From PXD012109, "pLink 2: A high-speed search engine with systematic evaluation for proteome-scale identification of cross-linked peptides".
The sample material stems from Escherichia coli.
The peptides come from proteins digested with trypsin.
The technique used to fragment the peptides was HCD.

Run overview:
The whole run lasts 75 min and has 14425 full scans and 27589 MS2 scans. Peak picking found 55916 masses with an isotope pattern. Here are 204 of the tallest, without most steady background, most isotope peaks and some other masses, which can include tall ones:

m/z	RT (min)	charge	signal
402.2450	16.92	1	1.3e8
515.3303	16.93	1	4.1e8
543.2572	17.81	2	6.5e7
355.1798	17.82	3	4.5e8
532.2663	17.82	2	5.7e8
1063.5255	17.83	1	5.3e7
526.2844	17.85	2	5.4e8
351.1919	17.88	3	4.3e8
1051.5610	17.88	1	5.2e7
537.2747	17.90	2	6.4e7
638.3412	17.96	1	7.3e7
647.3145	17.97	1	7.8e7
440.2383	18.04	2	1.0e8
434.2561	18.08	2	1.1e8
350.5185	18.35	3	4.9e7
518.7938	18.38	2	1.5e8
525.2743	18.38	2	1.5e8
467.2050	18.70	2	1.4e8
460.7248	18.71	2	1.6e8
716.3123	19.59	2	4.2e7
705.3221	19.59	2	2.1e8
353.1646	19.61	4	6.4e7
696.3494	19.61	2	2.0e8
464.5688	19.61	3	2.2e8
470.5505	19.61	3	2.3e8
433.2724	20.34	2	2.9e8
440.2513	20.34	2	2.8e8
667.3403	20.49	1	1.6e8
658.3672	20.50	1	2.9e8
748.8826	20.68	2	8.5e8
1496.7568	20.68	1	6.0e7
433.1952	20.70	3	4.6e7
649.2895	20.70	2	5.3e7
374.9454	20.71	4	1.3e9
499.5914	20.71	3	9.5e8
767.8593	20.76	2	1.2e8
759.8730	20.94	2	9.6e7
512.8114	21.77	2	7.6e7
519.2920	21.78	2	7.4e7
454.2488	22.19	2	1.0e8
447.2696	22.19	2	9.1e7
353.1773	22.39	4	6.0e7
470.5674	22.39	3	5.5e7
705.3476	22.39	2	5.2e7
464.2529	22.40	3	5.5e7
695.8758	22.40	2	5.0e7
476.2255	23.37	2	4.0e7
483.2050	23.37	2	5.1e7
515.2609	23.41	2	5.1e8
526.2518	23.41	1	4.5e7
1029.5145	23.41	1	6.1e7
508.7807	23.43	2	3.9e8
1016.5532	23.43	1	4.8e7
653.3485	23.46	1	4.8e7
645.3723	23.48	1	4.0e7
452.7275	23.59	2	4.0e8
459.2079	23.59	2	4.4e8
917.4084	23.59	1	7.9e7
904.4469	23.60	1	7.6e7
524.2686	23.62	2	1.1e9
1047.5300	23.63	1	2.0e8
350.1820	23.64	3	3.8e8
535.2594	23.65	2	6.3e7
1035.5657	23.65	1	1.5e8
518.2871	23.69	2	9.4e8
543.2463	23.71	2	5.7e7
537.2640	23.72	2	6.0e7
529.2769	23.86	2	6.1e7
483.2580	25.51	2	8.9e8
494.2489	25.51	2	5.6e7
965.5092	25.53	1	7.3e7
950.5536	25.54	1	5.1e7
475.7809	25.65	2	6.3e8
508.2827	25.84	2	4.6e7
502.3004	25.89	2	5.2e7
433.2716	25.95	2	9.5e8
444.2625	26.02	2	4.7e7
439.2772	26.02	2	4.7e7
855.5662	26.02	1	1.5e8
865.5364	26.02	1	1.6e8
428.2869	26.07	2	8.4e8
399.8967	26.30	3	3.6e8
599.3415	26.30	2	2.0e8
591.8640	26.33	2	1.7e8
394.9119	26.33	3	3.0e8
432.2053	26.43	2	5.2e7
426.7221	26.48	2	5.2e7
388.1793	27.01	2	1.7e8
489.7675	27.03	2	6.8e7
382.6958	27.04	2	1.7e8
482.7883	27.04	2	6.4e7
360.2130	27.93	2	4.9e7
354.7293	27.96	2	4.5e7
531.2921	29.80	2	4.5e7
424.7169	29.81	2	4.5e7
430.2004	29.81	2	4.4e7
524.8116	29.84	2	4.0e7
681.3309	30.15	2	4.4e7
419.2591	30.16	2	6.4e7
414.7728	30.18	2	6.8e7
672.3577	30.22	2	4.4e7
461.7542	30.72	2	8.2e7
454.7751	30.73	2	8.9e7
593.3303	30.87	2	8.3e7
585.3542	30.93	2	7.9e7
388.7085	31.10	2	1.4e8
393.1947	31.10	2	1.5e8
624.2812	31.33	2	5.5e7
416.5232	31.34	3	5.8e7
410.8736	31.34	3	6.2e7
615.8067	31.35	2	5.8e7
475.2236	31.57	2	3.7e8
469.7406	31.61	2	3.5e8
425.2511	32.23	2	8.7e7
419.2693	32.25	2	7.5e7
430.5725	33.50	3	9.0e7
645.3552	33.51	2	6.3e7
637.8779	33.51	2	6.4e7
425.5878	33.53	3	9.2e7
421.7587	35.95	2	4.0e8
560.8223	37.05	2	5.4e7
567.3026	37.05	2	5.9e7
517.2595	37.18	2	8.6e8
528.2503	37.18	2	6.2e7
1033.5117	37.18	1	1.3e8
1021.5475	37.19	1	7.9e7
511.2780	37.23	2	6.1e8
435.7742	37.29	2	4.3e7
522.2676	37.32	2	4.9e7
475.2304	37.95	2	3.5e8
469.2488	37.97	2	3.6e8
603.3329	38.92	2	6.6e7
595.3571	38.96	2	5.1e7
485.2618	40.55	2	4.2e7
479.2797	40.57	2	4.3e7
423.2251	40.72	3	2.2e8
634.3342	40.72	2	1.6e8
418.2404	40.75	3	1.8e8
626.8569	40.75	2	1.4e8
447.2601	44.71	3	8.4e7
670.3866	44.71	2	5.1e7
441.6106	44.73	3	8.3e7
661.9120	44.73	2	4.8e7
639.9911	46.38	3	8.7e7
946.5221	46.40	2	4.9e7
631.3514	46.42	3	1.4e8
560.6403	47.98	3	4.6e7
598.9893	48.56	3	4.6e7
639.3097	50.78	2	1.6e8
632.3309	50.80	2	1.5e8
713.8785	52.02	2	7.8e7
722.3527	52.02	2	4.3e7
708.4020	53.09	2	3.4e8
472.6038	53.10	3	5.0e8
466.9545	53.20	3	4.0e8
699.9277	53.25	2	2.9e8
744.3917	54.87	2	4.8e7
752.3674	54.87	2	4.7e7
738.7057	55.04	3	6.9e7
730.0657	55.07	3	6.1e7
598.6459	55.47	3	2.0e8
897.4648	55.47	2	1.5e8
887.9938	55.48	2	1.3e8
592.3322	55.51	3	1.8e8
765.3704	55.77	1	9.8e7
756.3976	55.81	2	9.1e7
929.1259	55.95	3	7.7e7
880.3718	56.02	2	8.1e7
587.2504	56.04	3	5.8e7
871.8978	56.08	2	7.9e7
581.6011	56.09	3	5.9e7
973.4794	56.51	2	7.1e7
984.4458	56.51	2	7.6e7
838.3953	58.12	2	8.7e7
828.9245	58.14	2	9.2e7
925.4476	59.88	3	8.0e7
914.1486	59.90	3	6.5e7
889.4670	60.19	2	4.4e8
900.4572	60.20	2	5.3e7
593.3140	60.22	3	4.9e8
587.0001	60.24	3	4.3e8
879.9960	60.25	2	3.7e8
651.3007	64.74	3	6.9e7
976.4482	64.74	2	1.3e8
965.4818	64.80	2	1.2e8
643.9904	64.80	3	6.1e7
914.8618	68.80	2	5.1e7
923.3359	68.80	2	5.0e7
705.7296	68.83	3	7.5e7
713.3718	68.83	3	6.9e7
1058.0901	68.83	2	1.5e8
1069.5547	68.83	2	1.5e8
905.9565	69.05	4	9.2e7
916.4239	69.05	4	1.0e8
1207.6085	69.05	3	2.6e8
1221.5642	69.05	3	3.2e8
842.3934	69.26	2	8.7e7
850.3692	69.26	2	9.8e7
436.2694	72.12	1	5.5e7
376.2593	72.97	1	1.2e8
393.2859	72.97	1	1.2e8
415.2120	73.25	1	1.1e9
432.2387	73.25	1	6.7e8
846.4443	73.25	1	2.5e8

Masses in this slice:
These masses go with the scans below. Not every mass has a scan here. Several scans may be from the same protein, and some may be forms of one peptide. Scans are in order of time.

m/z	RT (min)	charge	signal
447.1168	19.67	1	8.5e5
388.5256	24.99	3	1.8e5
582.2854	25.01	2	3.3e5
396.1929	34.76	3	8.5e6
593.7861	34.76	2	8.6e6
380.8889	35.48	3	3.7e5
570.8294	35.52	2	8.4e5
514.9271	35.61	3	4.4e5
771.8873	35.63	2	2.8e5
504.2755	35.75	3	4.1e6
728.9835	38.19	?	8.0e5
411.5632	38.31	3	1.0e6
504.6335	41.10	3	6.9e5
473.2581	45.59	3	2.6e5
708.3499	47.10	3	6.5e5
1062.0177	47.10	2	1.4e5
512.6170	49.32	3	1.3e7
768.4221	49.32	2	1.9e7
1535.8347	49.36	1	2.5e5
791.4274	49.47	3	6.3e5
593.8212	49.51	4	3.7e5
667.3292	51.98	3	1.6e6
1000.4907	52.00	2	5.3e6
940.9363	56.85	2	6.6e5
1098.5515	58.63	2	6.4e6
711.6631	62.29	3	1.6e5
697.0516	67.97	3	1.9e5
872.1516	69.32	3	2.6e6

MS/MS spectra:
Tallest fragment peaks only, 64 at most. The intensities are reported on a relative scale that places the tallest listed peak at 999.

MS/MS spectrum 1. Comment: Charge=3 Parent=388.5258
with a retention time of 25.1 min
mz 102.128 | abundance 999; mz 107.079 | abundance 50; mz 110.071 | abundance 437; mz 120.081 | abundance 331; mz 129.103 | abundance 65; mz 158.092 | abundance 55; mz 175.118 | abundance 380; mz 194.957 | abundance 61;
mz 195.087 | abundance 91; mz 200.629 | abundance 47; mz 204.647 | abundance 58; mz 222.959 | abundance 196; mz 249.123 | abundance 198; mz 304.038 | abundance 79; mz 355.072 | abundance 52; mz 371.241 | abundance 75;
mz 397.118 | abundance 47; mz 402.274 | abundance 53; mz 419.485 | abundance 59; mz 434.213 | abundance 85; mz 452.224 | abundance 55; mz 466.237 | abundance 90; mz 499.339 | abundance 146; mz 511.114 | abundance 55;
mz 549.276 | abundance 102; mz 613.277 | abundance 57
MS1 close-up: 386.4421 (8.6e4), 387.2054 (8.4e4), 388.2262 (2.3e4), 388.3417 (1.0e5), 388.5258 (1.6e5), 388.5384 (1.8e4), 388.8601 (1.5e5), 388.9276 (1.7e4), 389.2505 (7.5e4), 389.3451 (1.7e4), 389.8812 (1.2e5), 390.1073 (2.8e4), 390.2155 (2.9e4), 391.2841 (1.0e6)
Matched peaks:
y1 +R: 175.118
y3 +QY: 466.237
y4 +M(ox): 613.277
b2 +HG: 195.087
b5 +AVS: 452.224
y1-NH3: 158.092
y4-CH4SO: 549.276
b5-H2O: 434.213
imm. H: 110.071
Candidates: {"HGAVSVM(ox)QYR": 0.99}
Protein: Glutamate--tRNA ligase (gltX, Q8XBN2)

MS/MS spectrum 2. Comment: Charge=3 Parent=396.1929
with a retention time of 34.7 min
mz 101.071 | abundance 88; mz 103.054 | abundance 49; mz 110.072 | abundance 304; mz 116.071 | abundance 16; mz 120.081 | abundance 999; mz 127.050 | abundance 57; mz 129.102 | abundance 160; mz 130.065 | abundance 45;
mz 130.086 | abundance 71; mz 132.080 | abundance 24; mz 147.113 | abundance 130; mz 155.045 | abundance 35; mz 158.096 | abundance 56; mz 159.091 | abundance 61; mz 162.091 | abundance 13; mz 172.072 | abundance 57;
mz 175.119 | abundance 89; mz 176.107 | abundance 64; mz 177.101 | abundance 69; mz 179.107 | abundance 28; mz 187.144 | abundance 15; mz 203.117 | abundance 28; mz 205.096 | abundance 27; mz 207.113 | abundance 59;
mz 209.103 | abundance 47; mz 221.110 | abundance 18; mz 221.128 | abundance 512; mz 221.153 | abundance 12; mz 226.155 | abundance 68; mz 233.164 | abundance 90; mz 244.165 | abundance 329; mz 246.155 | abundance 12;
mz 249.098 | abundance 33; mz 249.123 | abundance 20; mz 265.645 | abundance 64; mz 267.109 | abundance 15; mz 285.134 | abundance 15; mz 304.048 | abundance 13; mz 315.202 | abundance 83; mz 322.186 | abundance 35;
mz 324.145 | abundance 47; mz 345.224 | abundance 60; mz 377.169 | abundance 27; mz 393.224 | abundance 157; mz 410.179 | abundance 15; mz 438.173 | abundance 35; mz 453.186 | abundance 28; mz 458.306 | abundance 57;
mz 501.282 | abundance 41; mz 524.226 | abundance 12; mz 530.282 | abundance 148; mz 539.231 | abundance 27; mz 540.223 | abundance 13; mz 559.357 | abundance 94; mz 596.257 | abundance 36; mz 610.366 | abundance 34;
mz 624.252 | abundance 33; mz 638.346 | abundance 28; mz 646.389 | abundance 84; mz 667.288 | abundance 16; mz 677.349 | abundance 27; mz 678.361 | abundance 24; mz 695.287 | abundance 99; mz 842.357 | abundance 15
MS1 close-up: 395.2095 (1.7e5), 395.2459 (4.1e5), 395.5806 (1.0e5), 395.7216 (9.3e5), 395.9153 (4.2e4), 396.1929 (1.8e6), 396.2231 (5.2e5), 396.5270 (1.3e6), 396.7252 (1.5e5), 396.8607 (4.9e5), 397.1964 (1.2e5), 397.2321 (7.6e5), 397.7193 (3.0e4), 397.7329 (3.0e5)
Matched peaks:
y1 +K: 147.113
y2 +P: 244.165
y3 +A: 315.202
y4 +W: 501.282
y5 +H: 638.346
b2 +TF: 249.123
y1-H2O: 129.102
y1-NH3: 130.086
y2-H2O: 226.155
a2: 221.128
GN internal: 172.072
FG-CO internal: 177.101
FG internal: 205.096
EH-H2O internal: 249.098
EH internal: 267.109
HW internal: 324.145
GNEH internal: 438.173
EHW internal: 453.186
EHWA internal: 524.226
imm. H: 110.072
imm. F: 120.081
imm. W: 159.091
Candidates: {"TFGNEHWAPK": 0.99}
Protein: Histidine-binding periplasmic protein (hisJ, P0AEU2)

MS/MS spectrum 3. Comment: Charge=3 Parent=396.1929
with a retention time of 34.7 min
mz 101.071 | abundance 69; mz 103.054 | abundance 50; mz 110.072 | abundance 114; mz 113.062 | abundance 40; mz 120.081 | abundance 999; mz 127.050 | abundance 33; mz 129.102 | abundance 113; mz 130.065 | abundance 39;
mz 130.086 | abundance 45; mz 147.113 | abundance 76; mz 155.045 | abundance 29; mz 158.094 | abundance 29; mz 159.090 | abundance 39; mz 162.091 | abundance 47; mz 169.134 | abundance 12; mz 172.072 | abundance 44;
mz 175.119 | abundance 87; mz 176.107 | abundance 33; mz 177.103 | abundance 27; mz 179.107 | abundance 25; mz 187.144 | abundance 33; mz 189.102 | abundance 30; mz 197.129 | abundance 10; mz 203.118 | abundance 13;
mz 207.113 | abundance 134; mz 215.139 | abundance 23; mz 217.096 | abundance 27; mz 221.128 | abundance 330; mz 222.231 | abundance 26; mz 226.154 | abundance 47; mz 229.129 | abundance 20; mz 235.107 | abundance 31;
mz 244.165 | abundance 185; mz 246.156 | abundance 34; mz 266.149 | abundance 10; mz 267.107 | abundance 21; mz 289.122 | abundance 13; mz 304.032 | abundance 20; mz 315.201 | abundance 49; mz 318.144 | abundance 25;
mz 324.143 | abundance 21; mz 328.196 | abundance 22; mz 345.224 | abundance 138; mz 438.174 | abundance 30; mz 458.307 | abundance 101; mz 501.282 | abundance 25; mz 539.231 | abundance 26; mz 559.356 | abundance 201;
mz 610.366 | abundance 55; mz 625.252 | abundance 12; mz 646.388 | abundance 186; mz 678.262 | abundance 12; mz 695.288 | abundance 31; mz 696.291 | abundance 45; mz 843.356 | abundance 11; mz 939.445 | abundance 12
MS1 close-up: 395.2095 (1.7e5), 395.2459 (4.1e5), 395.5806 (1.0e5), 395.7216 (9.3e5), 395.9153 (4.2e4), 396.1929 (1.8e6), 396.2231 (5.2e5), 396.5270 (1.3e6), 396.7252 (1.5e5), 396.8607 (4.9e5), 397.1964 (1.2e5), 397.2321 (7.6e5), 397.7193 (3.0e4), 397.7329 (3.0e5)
The same precursor as scan 2 and at about the same time. Recurring here: scan 2's y1, y2, y3 and y4.
Matched peaks:
y1 +K: 147.113
y2 +P: 244.165
y3 +A: 315.201
y4 +W: 501.282
y1-H2O: 129.102
y1-NH3: 130.086
y2-H2O: 226.154
a2: 221.128
GN internal: 172.072
EH internal: 267.107
HW internal: 324.143
GNEH internal: 438.174
imm. H: 110.072
imm. F: 120.081
imm. W: 159.090
Candidates: {"TFGNEHWAPK": 0.75}
Protein: Histidine-binding periplasmic protein (hisJ, P0AEU2), if the peptide is right

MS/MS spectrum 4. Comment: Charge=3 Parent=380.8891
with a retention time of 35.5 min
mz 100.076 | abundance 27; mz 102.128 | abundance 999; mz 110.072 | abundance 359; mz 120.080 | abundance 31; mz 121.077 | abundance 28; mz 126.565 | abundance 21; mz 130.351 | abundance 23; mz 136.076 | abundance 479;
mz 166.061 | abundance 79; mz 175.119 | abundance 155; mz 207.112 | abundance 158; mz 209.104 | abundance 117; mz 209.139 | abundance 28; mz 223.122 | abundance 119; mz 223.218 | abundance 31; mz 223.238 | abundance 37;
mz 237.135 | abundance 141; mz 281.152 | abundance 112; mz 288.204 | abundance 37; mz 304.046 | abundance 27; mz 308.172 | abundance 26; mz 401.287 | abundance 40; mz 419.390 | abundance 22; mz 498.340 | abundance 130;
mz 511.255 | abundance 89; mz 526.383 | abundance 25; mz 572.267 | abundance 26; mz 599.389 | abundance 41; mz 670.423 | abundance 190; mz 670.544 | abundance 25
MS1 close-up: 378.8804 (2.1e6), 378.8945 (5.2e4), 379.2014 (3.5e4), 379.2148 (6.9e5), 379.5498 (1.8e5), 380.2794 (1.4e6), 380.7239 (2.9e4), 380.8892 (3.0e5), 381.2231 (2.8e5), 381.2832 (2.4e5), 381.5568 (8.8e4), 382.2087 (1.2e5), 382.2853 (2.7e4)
Matched peaks:
y1 +R: 175.119
y2 +I: 288.204
y3 +L: 401.287
y4 +P: 498.340
y5 +T: 599.389
y6 +A: 670.423
a2: 207.112
HA internal: 209.104
VH-CO internal: 209.139
VH internal: 237.135
VHA internal: 308.172
imm. H: 110.072
imm. Y: 136.076
Candidates: {"AYVHATPLIR": 0.99}
Protein: Dihydrolipoyllysine-residue acetyltransferase component of pyruvate dehydrogenase complex (aceF, P06959)

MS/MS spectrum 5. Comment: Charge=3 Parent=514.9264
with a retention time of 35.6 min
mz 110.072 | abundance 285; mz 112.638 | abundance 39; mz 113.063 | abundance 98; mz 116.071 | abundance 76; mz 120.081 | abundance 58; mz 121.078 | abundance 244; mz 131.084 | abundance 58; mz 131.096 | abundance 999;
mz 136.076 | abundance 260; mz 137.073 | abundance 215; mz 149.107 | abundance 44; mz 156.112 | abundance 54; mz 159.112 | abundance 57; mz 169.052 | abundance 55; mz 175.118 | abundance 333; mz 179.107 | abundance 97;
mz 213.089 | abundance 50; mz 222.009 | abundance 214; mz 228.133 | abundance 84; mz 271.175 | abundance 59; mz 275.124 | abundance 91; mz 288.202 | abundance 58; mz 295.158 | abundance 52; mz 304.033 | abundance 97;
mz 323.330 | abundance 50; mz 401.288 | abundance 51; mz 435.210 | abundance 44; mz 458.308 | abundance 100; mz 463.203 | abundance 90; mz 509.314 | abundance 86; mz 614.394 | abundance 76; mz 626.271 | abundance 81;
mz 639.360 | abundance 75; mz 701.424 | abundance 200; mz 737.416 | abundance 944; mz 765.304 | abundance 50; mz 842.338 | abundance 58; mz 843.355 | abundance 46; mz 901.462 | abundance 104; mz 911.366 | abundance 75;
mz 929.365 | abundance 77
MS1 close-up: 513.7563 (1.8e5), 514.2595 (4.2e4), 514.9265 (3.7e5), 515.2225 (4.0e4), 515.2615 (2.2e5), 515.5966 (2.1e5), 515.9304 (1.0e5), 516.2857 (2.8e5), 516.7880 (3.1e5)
Matched peaks:
y1 +R: 175.118
y2 +L: 288.202
y3 +I: 401.288
y4 +G: 458.308
y6 +VG: 614.394
y7 +S: 701.424
b4: 463.203
b5 +Y: 626.271
b7 +TD: 842.338
b8 +S: 929.365
y2-NH3: 271.175
b8-H2O: 911.366
a4: 435.210
GGI internal: 228.133
imm. H: 110.072
imm. Y: 136.076
Candidates: {"STHHYTDSVGGILR": 0.99}
Protein: Multidrug efflux pump subunit AcrB (acrB, P31224)

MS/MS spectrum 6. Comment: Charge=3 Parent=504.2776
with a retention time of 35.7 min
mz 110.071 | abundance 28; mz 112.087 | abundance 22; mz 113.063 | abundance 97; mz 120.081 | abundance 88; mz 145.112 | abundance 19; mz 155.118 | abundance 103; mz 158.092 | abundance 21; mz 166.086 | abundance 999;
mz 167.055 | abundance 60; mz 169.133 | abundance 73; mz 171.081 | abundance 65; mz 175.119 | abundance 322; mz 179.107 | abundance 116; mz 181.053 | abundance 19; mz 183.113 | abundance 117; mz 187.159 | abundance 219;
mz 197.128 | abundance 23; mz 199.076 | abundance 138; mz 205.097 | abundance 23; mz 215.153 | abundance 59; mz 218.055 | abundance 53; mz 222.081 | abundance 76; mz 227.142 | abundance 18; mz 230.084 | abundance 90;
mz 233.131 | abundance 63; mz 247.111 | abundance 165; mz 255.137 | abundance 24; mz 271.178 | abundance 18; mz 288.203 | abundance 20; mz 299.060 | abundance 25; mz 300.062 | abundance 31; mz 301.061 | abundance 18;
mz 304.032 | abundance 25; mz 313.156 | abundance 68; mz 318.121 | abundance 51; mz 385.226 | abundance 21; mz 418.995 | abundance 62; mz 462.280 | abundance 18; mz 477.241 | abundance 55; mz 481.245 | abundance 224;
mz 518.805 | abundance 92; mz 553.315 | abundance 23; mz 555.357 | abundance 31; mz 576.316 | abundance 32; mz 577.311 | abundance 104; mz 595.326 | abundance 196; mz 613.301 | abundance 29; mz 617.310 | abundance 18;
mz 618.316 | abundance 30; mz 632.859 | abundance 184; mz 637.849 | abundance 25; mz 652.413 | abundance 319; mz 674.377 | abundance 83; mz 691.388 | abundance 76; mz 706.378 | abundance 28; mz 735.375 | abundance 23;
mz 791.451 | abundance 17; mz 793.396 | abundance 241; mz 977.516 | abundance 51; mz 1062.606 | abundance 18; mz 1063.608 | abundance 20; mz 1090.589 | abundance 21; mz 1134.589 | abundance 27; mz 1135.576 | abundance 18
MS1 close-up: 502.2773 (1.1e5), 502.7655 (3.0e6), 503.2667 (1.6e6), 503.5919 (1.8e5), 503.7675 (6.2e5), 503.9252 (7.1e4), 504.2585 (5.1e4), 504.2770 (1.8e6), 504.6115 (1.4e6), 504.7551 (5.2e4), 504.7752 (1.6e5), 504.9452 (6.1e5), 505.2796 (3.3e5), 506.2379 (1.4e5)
Matched peaks:
y1 +R: 175.119
y2 +L: 288.203
y5 +PAV: 555.357
y6 +P: 652.413
y9(2+) +NNR: 518.805
y10(2+) +D: 576.316
y11(2+) +I: 632.859
y12(2+) +M(ox): 706.378
b2 +VM(ox): 247.111
y1-NH3: 158.092
y2-NH3: 271.178
y12-CH4SO(2+): 674.377
b2-CH4SO: 183.113
imm. R-NH3: 112.087
Candidates: {"VM(ox)IDNNRPPAVLR": 0.99}
Protein: Fructose-bisphosphate aldolase class 1 (fbaB, P0A991)

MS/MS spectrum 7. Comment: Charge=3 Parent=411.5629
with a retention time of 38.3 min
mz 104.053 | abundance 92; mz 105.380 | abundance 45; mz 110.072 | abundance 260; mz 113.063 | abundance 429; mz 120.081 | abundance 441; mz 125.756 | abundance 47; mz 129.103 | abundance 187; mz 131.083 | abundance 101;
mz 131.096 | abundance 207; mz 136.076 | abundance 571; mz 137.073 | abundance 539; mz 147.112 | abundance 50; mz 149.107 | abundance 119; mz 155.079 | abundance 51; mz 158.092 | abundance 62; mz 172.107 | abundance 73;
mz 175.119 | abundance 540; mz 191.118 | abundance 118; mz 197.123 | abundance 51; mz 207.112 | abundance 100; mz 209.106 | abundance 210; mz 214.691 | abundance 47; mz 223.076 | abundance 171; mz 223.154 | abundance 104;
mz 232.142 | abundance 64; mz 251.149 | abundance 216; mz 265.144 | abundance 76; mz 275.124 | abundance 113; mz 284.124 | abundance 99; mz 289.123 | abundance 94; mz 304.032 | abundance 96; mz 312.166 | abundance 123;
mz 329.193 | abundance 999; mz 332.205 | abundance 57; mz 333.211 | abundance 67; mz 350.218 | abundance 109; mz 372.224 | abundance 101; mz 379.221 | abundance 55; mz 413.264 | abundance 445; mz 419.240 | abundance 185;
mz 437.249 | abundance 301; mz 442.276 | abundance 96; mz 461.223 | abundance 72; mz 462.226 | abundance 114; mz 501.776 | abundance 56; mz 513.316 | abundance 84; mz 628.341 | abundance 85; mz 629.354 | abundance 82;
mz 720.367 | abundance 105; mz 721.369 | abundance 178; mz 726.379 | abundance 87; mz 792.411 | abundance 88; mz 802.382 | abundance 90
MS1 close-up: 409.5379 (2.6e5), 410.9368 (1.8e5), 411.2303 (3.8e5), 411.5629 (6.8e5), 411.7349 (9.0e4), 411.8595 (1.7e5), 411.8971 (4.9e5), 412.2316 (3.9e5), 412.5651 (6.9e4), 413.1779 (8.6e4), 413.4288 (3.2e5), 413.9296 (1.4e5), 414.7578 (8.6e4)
Matched peaks:
y1 +R: 175.119
y2 +G: 232.142
y3 +P: 329.193
y4 +L: 442.276
y5 +A: 513.316
y6 +D: 628.341
b2 +HL: 251.149
b3 +V: 350.218
b4 +S: 437.249
b7 +PAD: 720.367
y1-NH3: 158.092
y3-NH3: 312.166
b3-H2O: 332.205
b4-H2O: 419.240
a2: 223.154
PAD internal: 284.124
imm. H: 110.072
Candidates: {"HLVSPADALPGR": 0.99}
Protein: Peptide methionine sulfoxide reductase MsrA (msrA, Q8XCG3)

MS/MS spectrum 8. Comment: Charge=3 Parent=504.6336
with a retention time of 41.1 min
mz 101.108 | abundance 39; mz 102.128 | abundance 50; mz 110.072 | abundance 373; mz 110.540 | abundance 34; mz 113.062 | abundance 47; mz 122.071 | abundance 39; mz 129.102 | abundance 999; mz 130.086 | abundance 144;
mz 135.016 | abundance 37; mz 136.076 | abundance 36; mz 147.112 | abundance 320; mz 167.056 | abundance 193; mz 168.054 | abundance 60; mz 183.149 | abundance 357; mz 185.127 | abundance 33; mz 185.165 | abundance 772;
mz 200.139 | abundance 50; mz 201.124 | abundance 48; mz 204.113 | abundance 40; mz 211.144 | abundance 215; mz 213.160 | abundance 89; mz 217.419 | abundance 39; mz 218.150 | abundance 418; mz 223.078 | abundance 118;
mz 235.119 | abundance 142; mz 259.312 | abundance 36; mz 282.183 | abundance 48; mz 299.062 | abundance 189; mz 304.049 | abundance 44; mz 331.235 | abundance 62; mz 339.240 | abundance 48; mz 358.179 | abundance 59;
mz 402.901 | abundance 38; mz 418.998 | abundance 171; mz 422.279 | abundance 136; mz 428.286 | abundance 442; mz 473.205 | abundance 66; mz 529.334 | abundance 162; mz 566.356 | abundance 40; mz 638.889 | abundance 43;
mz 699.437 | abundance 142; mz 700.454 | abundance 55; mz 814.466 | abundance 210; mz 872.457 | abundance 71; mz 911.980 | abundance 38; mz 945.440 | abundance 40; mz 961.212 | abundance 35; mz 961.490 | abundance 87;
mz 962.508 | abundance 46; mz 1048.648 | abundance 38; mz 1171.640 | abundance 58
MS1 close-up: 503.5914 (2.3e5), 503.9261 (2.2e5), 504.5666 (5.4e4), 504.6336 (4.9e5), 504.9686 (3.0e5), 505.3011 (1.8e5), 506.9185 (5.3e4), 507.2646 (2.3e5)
Matched peaks:
y1 +K: 147.112
y2 +A: 218.150
y3 +I: 331.235
y4 +P: 428.286
y5 +T: 529.334
y7 +GL: 699.437
y8 +D: 814.466
y11 +PIM(ox): 1171.640
b2 +VI: 213.160
y1-H2O: 129.102
y1-NH3: 130.086
y2-H2O: 200.139
y2-NH3: 201.124
b4-NH3(2+): 211.144
a2: 185.165
IA internal: 185.127
PIA internal: 282.183
IKP internal: 339.240
PIM(ox) internal: 358.179
PIM(ox)D internal: 473.205
imm. K: 101.108
Candidates: {"VIKPIM(ox)DGLTPIAK": 0.99}
Protein: PTS system galactitol-specific EIIC component (gatC, P69832)

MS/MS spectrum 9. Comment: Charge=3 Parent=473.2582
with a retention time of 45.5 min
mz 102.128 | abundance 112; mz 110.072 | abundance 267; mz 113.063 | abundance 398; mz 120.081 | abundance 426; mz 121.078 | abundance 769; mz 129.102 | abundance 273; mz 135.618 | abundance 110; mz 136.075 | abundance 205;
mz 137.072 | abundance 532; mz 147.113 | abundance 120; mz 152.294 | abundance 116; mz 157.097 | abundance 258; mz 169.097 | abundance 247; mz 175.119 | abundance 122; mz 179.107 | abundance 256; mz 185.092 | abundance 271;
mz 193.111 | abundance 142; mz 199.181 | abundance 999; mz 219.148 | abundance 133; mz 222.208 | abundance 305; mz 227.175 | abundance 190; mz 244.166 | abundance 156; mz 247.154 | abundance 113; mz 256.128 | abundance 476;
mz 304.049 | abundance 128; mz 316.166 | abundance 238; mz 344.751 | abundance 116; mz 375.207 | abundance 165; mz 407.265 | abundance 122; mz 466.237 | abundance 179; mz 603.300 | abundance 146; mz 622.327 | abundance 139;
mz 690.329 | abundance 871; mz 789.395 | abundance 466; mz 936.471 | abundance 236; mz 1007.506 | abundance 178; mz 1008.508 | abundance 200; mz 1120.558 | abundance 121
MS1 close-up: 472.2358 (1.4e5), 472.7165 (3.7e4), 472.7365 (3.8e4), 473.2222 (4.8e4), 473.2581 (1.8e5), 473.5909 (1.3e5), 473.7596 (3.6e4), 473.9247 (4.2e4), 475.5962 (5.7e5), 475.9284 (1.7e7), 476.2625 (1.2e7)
Matched peaks:
y1 +R: 175.119
y4 +YAG: 466.237
y5 +H: 603.300
y6 +S: 690.329
y7 +V: 789.395
y8 +F: 936.471
y9 +A: 1007.506
b2 +IL: 227.175
b12(2+): 622.327
a2: 199.181
SP-CO internal: 157.097
PA internal: 169.097
SP internal: 185.092
SPA internal: 256.128
PAF internal: 316.166
imm. H: 110.072
imm. F: 120.081
imm. Y: 136.075
y9+i: 1008.508
Candidates: {"ILSPAFVSHYAGR": 0.99}
Protein: Phosphoribosylglycinamide formyltransferase (purN, P08179)

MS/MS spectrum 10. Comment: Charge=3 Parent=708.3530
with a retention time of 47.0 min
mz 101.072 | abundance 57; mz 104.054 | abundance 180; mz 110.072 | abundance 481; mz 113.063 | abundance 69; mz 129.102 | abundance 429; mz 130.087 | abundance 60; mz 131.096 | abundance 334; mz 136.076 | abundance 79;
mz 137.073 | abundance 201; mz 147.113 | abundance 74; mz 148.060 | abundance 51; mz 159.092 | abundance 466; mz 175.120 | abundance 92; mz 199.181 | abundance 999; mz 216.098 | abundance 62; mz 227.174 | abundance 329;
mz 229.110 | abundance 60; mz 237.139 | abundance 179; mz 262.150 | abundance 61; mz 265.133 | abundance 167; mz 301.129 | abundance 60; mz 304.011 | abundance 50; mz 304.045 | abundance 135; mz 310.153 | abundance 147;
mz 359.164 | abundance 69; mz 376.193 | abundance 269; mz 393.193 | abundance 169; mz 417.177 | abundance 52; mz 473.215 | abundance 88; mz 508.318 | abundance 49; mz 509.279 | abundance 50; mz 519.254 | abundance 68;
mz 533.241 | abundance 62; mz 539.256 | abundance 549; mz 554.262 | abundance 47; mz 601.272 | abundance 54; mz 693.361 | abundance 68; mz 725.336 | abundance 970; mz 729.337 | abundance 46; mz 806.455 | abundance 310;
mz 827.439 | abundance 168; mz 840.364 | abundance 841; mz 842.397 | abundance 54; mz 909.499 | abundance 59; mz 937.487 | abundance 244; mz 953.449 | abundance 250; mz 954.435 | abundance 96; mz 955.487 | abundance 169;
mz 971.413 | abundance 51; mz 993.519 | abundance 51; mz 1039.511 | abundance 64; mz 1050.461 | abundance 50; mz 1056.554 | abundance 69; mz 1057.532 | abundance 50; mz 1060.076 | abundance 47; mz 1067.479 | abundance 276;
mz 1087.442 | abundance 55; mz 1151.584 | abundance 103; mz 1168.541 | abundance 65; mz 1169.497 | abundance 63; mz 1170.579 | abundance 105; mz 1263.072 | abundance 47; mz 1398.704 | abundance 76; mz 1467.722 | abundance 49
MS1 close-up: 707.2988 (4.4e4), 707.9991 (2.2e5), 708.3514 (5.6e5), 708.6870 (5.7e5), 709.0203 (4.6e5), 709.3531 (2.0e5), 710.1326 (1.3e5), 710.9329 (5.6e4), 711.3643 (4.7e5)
Matched peaks:
y1 +R: 175.120
y2 +S: 262.150
y3 +N: 376.193
y4 +Y: 539.256
y5 +W: 725.336
y6 +D: 840.364
y7 +L: 953.449
y8 +N: 1067.479
y9 +T: 1168.541
b2 +LL: 227.174
b7: 827.439
b8 +Q: 955.487
b9 +T: 1056.554
b10 +N: 1170.579
b12 +LD: 1398.704
y3-NH3: 359.164
y8-NH3: 1050.461
b8-H2O: 937.487
b9-NH3: 1039.511
a2: 199.181
TN internal: 216.098
HY internal: 301.129
ATH internal: 310.153
ATHY internal: 473.215
imm. Q: 101.072
imm. H: 110.072
imm. Y: 136.076
imm. W: 159.092
Candidates: {"LLATHYQQTNLDWYNSR": 0.90}
Protein: LPS-assembly protein LptD (lptD, P31554)

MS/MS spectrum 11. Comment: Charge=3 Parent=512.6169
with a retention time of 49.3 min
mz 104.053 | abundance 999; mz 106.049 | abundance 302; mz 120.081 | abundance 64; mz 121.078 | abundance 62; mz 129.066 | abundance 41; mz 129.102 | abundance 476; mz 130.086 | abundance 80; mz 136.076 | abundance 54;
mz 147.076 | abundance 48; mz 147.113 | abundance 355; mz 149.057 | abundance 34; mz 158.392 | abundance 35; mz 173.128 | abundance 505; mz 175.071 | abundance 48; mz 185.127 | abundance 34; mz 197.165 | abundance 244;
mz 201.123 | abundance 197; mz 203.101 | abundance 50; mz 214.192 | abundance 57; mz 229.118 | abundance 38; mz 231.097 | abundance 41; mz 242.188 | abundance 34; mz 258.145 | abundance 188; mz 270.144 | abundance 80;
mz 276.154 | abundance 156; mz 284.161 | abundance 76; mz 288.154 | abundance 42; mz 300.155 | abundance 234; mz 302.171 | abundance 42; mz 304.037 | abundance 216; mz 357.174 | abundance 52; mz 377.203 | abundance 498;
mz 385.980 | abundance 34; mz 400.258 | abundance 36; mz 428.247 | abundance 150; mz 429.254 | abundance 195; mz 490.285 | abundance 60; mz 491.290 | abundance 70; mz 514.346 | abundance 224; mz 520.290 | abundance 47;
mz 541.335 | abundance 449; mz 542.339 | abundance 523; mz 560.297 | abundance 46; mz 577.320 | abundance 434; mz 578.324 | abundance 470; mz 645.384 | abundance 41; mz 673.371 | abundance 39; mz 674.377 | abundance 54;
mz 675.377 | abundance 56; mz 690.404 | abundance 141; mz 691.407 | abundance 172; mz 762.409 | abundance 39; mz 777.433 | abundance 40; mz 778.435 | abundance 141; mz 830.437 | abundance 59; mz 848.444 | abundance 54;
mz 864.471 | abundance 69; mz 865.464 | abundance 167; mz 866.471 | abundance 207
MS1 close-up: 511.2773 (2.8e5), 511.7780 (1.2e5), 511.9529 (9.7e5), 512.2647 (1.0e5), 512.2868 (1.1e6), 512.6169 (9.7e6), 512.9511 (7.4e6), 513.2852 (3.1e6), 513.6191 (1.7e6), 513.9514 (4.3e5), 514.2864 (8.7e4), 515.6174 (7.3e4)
Matched peaks:
y1 +K: 147.113
y2 +E: 276.154
y3 +T: 377.203
y4 +I: 490.285
y5 +S: 577.320
y6 +L: 690.404
y7 +S: 777.433
y8 +S: 864.471
b2 +KI: 242.188
b4 +DA: 428.247
b5 +I: 541.335
y1-H2O: 129.102
y1-NH3: 130.086
y2-H2O: 258.145
y5-NH3: 560.297
y6-NH3: 673.371
a2: 214.192
a4: 400.258
SS-CO internal: 147.076
SL-CO internal: 173.128
SS internal: 175.071
AI internal: 185.127
SL internal: 201.123
TE-CO internal: 203.101
ID internal: 229.118
TE internal: 231.097
SSL-H2O internal: 270.144
SIT-H2O internal: 284.161
SSL internal: 288.154
IDA internal: 300.155
SIT internal: 302.171
imm. M: 104.053
Candidates: {"KIDAIMSSLSITEK": 0.99}
Protein: Histidine-binding periplasmic protein (hisJ, P0AEU2)

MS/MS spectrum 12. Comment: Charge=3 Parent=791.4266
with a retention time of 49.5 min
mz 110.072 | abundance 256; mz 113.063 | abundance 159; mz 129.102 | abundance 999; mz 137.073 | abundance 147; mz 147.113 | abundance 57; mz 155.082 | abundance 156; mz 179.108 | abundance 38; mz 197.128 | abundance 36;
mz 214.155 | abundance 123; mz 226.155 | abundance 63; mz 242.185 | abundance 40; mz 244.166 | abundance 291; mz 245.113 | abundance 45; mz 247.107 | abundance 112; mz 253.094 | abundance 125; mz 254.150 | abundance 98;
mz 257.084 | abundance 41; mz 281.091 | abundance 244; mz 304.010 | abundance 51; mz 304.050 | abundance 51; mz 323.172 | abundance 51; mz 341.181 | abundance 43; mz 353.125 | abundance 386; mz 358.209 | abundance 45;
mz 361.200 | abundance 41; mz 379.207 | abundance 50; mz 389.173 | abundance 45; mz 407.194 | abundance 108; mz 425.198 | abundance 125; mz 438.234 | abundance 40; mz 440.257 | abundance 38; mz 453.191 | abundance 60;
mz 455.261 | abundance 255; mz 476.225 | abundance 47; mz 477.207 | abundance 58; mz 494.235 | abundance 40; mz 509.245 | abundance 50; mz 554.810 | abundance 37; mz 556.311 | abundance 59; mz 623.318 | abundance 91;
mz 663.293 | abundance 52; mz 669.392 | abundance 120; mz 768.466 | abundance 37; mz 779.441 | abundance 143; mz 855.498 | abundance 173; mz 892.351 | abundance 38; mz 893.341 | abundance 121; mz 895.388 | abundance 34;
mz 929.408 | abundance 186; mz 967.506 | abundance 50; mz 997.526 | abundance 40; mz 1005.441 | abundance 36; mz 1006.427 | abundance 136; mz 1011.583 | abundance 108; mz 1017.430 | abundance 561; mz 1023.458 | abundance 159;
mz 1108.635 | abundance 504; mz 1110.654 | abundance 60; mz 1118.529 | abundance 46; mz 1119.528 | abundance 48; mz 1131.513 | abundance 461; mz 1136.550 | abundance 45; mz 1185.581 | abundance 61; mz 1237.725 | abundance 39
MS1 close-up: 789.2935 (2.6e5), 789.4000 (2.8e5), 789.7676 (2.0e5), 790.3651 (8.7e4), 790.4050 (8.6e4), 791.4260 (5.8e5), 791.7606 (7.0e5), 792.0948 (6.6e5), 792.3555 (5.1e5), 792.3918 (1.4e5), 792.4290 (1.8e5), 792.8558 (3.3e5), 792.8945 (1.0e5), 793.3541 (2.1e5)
Matched peaks:
y1 +K: 147.113
y2 +P: 244.166
y3 +N: 358.209
y4 +P: 455.261
y5 +T: 556.311
y6 +I: 669.392
y7 +V: 768.466
y8 +S: 855.498
y10 +GV: 1011.583
y11 +P: 1108.635
y18(2+): 997.526
b3 +QIH: 379.207
b4 +D: 494.235
b8: 1023.458
b9 +I: 1136.550
y1-H2O: 129.102
y2-H2O: 226.155
y3-NH3: 341.181
y4-NH3: 438.234
b3-H2O: 361.200
b4-H2O: 476.225
b4-NH3: 477.207
b5-NH3: 663.293
b6-H2O(2+): 389.173
b7-H2O: 892.351
b7-NH3: 893.341
b8-H2O: 1005.441
b8-NH3: 1006.427
b9-H2O: 1118.529
a2: 214.155
PGV internal: 254.150
imm. H: 110.072
b9-H2O+i: 1119.528
Candidates: {"QIHDWN(deam)DLIKPGVSVITPNPK": 0.90}
Protein: Sulfate-binding protein (sbp, P0AG78)

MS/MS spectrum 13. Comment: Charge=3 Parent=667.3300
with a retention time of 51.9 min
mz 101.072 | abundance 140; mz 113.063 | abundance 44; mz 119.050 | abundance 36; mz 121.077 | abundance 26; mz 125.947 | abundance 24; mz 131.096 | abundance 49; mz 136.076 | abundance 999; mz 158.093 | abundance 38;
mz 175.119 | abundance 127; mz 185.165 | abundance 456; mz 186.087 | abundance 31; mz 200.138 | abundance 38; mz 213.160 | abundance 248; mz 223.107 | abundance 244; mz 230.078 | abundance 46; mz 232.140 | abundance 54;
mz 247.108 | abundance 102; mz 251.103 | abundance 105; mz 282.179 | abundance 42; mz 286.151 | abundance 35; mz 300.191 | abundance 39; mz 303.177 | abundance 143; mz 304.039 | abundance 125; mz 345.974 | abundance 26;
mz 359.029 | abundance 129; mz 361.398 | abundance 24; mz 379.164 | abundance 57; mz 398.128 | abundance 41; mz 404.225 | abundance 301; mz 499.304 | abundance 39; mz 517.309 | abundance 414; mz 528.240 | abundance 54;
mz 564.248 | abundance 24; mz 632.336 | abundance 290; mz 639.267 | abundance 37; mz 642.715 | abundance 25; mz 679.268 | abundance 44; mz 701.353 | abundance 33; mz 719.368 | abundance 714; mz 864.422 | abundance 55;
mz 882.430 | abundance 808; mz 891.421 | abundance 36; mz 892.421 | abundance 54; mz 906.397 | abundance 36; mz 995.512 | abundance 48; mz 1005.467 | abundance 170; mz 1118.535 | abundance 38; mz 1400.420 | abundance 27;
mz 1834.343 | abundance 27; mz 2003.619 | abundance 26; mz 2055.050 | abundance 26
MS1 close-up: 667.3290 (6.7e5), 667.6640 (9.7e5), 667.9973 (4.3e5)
Matched peaks:
y1 +R: 175.119
y2 +G: 232.140
y3 +A: 303.177
y4 +T: 404.225
y5 +L: 517.309
y6 +D: 632.336
y7 +S: 719.368
y8 +Y: 882.430
y9 +I: 995.512
b2 +IV: 213.160
b3 +S: 300.191
b8: 891.421
b9 +N: 1005.467
y1-NH3: 158.093
y3-NH3: 286.151
y5-H2O: 499.304
y7-H2O: 701.353
y8-H2O: 864.422
b3-H2O: 282.179
a2: 185.165
QG internal: 186.087
SY-CO internal: 223.107
DN internal: 230.078
SY internal: 251.103
SYQ internal: 379.164
imm. Q: 101.072
imm. Y: 136.076
Candidates: {"IVSYQGQDNIYSDLTAGR": 0.99}
Protein: Histidine-binding periplasmic protein (hisJ, P0AEU2)

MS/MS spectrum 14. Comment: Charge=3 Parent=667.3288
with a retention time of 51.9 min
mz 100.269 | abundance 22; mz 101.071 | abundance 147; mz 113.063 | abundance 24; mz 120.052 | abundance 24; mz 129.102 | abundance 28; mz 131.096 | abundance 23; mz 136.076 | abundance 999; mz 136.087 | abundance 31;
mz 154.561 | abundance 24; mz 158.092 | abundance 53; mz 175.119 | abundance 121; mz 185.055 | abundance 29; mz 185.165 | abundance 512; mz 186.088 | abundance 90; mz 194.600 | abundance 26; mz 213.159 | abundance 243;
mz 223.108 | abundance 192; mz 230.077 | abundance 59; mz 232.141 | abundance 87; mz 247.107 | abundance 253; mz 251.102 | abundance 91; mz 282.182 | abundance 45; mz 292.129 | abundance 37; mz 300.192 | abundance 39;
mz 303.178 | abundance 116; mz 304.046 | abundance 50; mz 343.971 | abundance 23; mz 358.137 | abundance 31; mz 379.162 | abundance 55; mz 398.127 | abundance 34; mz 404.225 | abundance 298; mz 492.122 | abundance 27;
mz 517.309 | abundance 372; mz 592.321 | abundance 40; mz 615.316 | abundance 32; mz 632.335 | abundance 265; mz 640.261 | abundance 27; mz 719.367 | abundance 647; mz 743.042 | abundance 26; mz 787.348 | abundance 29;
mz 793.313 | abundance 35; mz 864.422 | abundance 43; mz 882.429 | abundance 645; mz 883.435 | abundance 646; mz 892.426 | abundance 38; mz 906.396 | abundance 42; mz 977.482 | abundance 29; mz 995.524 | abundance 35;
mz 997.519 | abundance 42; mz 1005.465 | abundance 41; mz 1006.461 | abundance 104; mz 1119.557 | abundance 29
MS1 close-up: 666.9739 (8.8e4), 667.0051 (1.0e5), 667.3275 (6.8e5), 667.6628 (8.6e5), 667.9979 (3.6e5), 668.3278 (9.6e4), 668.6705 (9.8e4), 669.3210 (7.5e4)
Same precursor as scan 13 and at about the same time. Shared peaks include that scan's y2, y3, y4, y5, y6, y7, y8 and y9.
Matched peaks:
y1 +R: 175.119
y2 +G: 232.141
y3 +A: 303.178
y4 +T: 404.225
y5 +L: 517.309
y6 +D: 632.335
y7 +S: 719.367
y8 +Y: 882.429
y9 +I: 995.524
b2 +IV: 213.159
b3 +S: 300.192
b9: 1005.465
y1-NH3: 158.092
y6-NH3: 615.316
y8-H2O: 864.422
b3-H2O: 282.182
a2: 185.165
QG internal: 186.088
SY-CO internal: 223.108
DN internal: 230.077
SY internal: 251.102
YQ internal: 292.129
QDN internal: 358.137
SYQ internal: 379.162
imm. Q: 101.071
imm. Y: 136.076
y8+i: 883.435
Candidates: {"IVSYQGQDNIYSDLTAGR": 0.99}
Protein: Histidine-binding periplasmic protein (hisJ, P0AEU2)

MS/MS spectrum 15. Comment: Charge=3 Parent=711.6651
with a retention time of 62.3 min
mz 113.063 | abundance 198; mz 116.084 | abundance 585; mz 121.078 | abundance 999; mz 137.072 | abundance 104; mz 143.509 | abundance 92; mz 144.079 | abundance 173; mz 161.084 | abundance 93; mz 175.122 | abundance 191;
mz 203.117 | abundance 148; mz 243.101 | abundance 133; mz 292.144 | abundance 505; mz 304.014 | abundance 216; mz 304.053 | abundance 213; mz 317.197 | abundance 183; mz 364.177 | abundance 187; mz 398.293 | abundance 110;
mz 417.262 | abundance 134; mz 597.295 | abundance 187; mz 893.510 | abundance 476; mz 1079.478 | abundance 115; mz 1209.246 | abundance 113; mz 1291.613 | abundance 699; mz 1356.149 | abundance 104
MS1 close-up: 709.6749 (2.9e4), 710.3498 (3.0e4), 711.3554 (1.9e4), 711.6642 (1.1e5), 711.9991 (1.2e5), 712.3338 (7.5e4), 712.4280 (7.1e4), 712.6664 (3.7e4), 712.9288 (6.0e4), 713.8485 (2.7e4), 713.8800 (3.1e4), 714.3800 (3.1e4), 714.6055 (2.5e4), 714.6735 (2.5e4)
Matched peaks: none
Candidates: unidentified

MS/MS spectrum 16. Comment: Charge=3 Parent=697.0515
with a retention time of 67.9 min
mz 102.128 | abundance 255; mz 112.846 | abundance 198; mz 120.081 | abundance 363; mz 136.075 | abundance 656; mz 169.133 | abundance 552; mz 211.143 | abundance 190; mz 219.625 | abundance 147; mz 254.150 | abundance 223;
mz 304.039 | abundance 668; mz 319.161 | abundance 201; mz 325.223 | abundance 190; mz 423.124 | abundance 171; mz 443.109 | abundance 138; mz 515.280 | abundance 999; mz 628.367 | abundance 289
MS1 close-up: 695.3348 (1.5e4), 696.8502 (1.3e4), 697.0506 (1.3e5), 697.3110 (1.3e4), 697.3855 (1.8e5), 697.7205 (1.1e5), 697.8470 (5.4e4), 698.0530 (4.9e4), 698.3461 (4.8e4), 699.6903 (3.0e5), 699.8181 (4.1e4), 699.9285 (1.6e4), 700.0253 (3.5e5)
Matched peaks:
y3 +GDK: 319.161
y5 +PV: 515.280
y6 +L: 628.367
b3 +VGP: 254.150
PI internal: 211.143
imm. F: 120.081
imm. Y: 136.075
Candidates: {"VGPVPIFYSPYLQLPVGDK": 0.60}
Protein: LPS-assembly protein LptD (lptD, P31554), if the peptide is right

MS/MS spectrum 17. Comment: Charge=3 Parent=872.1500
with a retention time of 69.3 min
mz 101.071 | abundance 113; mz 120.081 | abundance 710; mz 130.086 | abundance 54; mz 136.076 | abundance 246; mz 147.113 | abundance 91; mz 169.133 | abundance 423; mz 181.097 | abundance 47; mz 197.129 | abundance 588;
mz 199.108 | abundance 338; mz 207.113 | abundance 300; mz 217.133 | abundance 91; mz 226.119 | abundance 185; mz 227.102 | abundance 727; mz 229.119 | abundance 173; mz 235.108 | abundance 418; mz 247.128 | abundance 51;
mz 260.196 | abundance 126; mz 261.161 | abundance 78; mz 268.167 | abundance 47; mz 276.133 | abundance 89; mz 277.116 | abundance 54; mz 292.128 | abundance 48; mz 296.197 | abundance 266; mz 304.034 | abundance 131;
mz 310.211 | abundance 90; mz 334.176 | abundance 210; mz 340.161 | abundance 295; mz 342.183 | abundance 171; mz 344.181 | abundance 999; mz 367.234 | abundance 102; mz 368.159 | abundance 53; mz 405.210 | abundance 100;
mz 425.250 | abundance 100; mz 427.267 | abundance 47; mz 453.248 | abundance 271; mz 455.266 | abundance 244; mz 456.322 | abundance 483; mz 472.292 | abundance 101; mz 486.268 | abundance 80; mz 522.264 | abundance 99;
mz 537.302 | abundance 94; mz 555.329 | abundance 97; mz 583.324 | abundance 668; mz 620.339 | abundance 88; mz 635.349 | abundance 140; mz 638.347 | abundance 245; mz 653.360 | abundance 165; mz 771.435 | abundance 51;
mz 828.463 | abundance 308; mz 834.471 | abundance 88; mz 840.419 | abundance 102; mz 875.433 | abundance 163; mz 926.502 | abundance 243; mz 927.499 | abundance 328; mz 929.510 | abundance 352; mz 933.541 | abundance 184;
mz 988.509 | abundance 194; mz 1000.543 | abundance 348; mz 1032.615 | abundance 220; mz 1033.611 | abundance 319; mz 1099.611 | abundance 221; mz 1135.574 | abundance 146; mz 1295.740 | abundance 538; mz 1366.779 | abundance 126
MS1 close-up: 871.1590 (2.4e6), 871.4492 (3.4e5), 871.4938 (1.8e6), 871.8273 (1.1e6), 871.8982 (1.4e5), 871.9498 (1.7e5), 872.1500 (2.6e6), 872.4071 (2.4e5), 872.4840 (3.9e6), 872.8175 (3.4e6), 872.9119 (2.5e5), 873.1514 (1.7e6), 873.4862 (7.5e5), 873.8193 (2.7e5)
Matched peaks:
y1 +K: 147.113
y2 +L: 260.196
y4 +PV: 456.322
y6 +WE: 771.435
y7 +G: 828.463
y8 +T: 929.510
y9 +A: 1000.543
y10 +V: 1099.611
y12 +PV: 1295.740
y13 +A: 1366.779
b2 +SF: 235.108
b3 +V: 334.176
b4 +A: 405.210
b9: 875.433
b10 +I: 988.509
b11 +F: 1135.574
y1-NH3: 130.086
a2: 207.113
APV internal: 268.167
PVV internal: 296.197
PVL internal: 310.211
APVV internal: 367.234
imm. Q: 101.071
imm. F: 120.081
Candidates: {"SFVAQGVDAIFIAPVVATGWEPVLK": 0.99}
Protein: Galactofuranose-binding protein YtfQ (ytfQ, P39325)

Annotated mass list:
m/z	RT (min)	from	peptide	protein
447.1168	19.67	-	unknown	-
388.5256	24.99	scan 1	HGAVSVM(ox)QYR	gltX
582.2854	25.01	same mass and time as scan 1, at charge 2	HGAVSVM(ox)QYR	gltX
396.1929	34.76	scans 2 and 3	TFGNEHWAPK	hisJ
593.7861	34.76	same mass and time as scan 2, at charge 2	TFGNEHWAPK	hisJ
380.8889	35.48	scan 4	AYVHATPLIR	aceF
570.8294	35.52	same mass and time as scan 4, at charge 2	AYVHATPLIR	aceF
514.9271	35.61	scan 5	STHHYTDSVGGILR	acrB
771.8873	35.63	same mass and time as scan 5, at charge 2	STHHYTDSVGGILR	acrB
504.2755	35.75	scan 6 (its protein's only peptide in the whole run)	VM(ox)IDNNRPPAVLR	fbaB (rests on one peptide)
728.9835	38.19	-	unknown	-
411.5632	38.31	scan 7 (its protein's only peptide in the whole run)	HLVSPADALPGR	msrA (rests on one peptide)
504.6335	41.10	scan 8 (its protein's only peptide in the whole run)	VIKPIM(ox)DGLTPIAK	gatC (rests on one peptide)
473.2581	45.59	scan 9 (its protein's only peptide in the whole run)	ILSPAFVSHYAGR	purN (rests on one peptide)
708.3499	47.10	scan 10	LLATHYQQTNLDWYNSR	lptD
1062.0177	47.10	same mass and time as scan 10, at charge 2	LLATHYQQTNLDWYNSR	lptD
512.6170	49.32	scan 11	KIDAIMSSLSITEK	hisJ
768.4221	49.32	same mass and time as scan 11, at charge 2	KIDAIMSSLSITEK	hisJ
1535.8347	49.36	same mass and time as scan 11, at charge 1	KIDAIMSSLSITEK	hisJ
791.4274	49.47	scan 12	QIHDWN(deam)DLIKPGVSVITPNPK	sbp
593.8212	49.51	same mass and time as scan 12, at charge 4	QIHDWN(deam)DLIKPGVSVITPNPK	sbp
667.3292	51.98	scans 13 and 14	IVSYQGQDNIYSDLTAGR	hisJ
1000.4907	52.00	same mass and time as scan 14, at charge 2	IVSYQGQDNIYSDLTAGR	hisJ
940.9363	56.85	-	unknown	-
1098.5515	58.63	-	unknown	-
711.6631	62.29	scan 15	unknown	-
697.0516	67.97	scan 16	VGPVPIFYSPYLQLPVGDK (uncertain)	lptD, if the peptide is right
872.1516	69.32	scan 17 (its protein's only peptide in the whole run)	SFVAQGVDAIFIAPVVATGWEPVLK	ytfQ (rests on one peptide)

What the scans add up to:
- Scans 2, 11, 13 and 14: 3 peptides of Histidine-binding periplasmic protein (hisJ, P0AEU2). These scans cover residues 85-98, 146-155 and 159-176 of its 260 residues. Scan 3 may belong here too.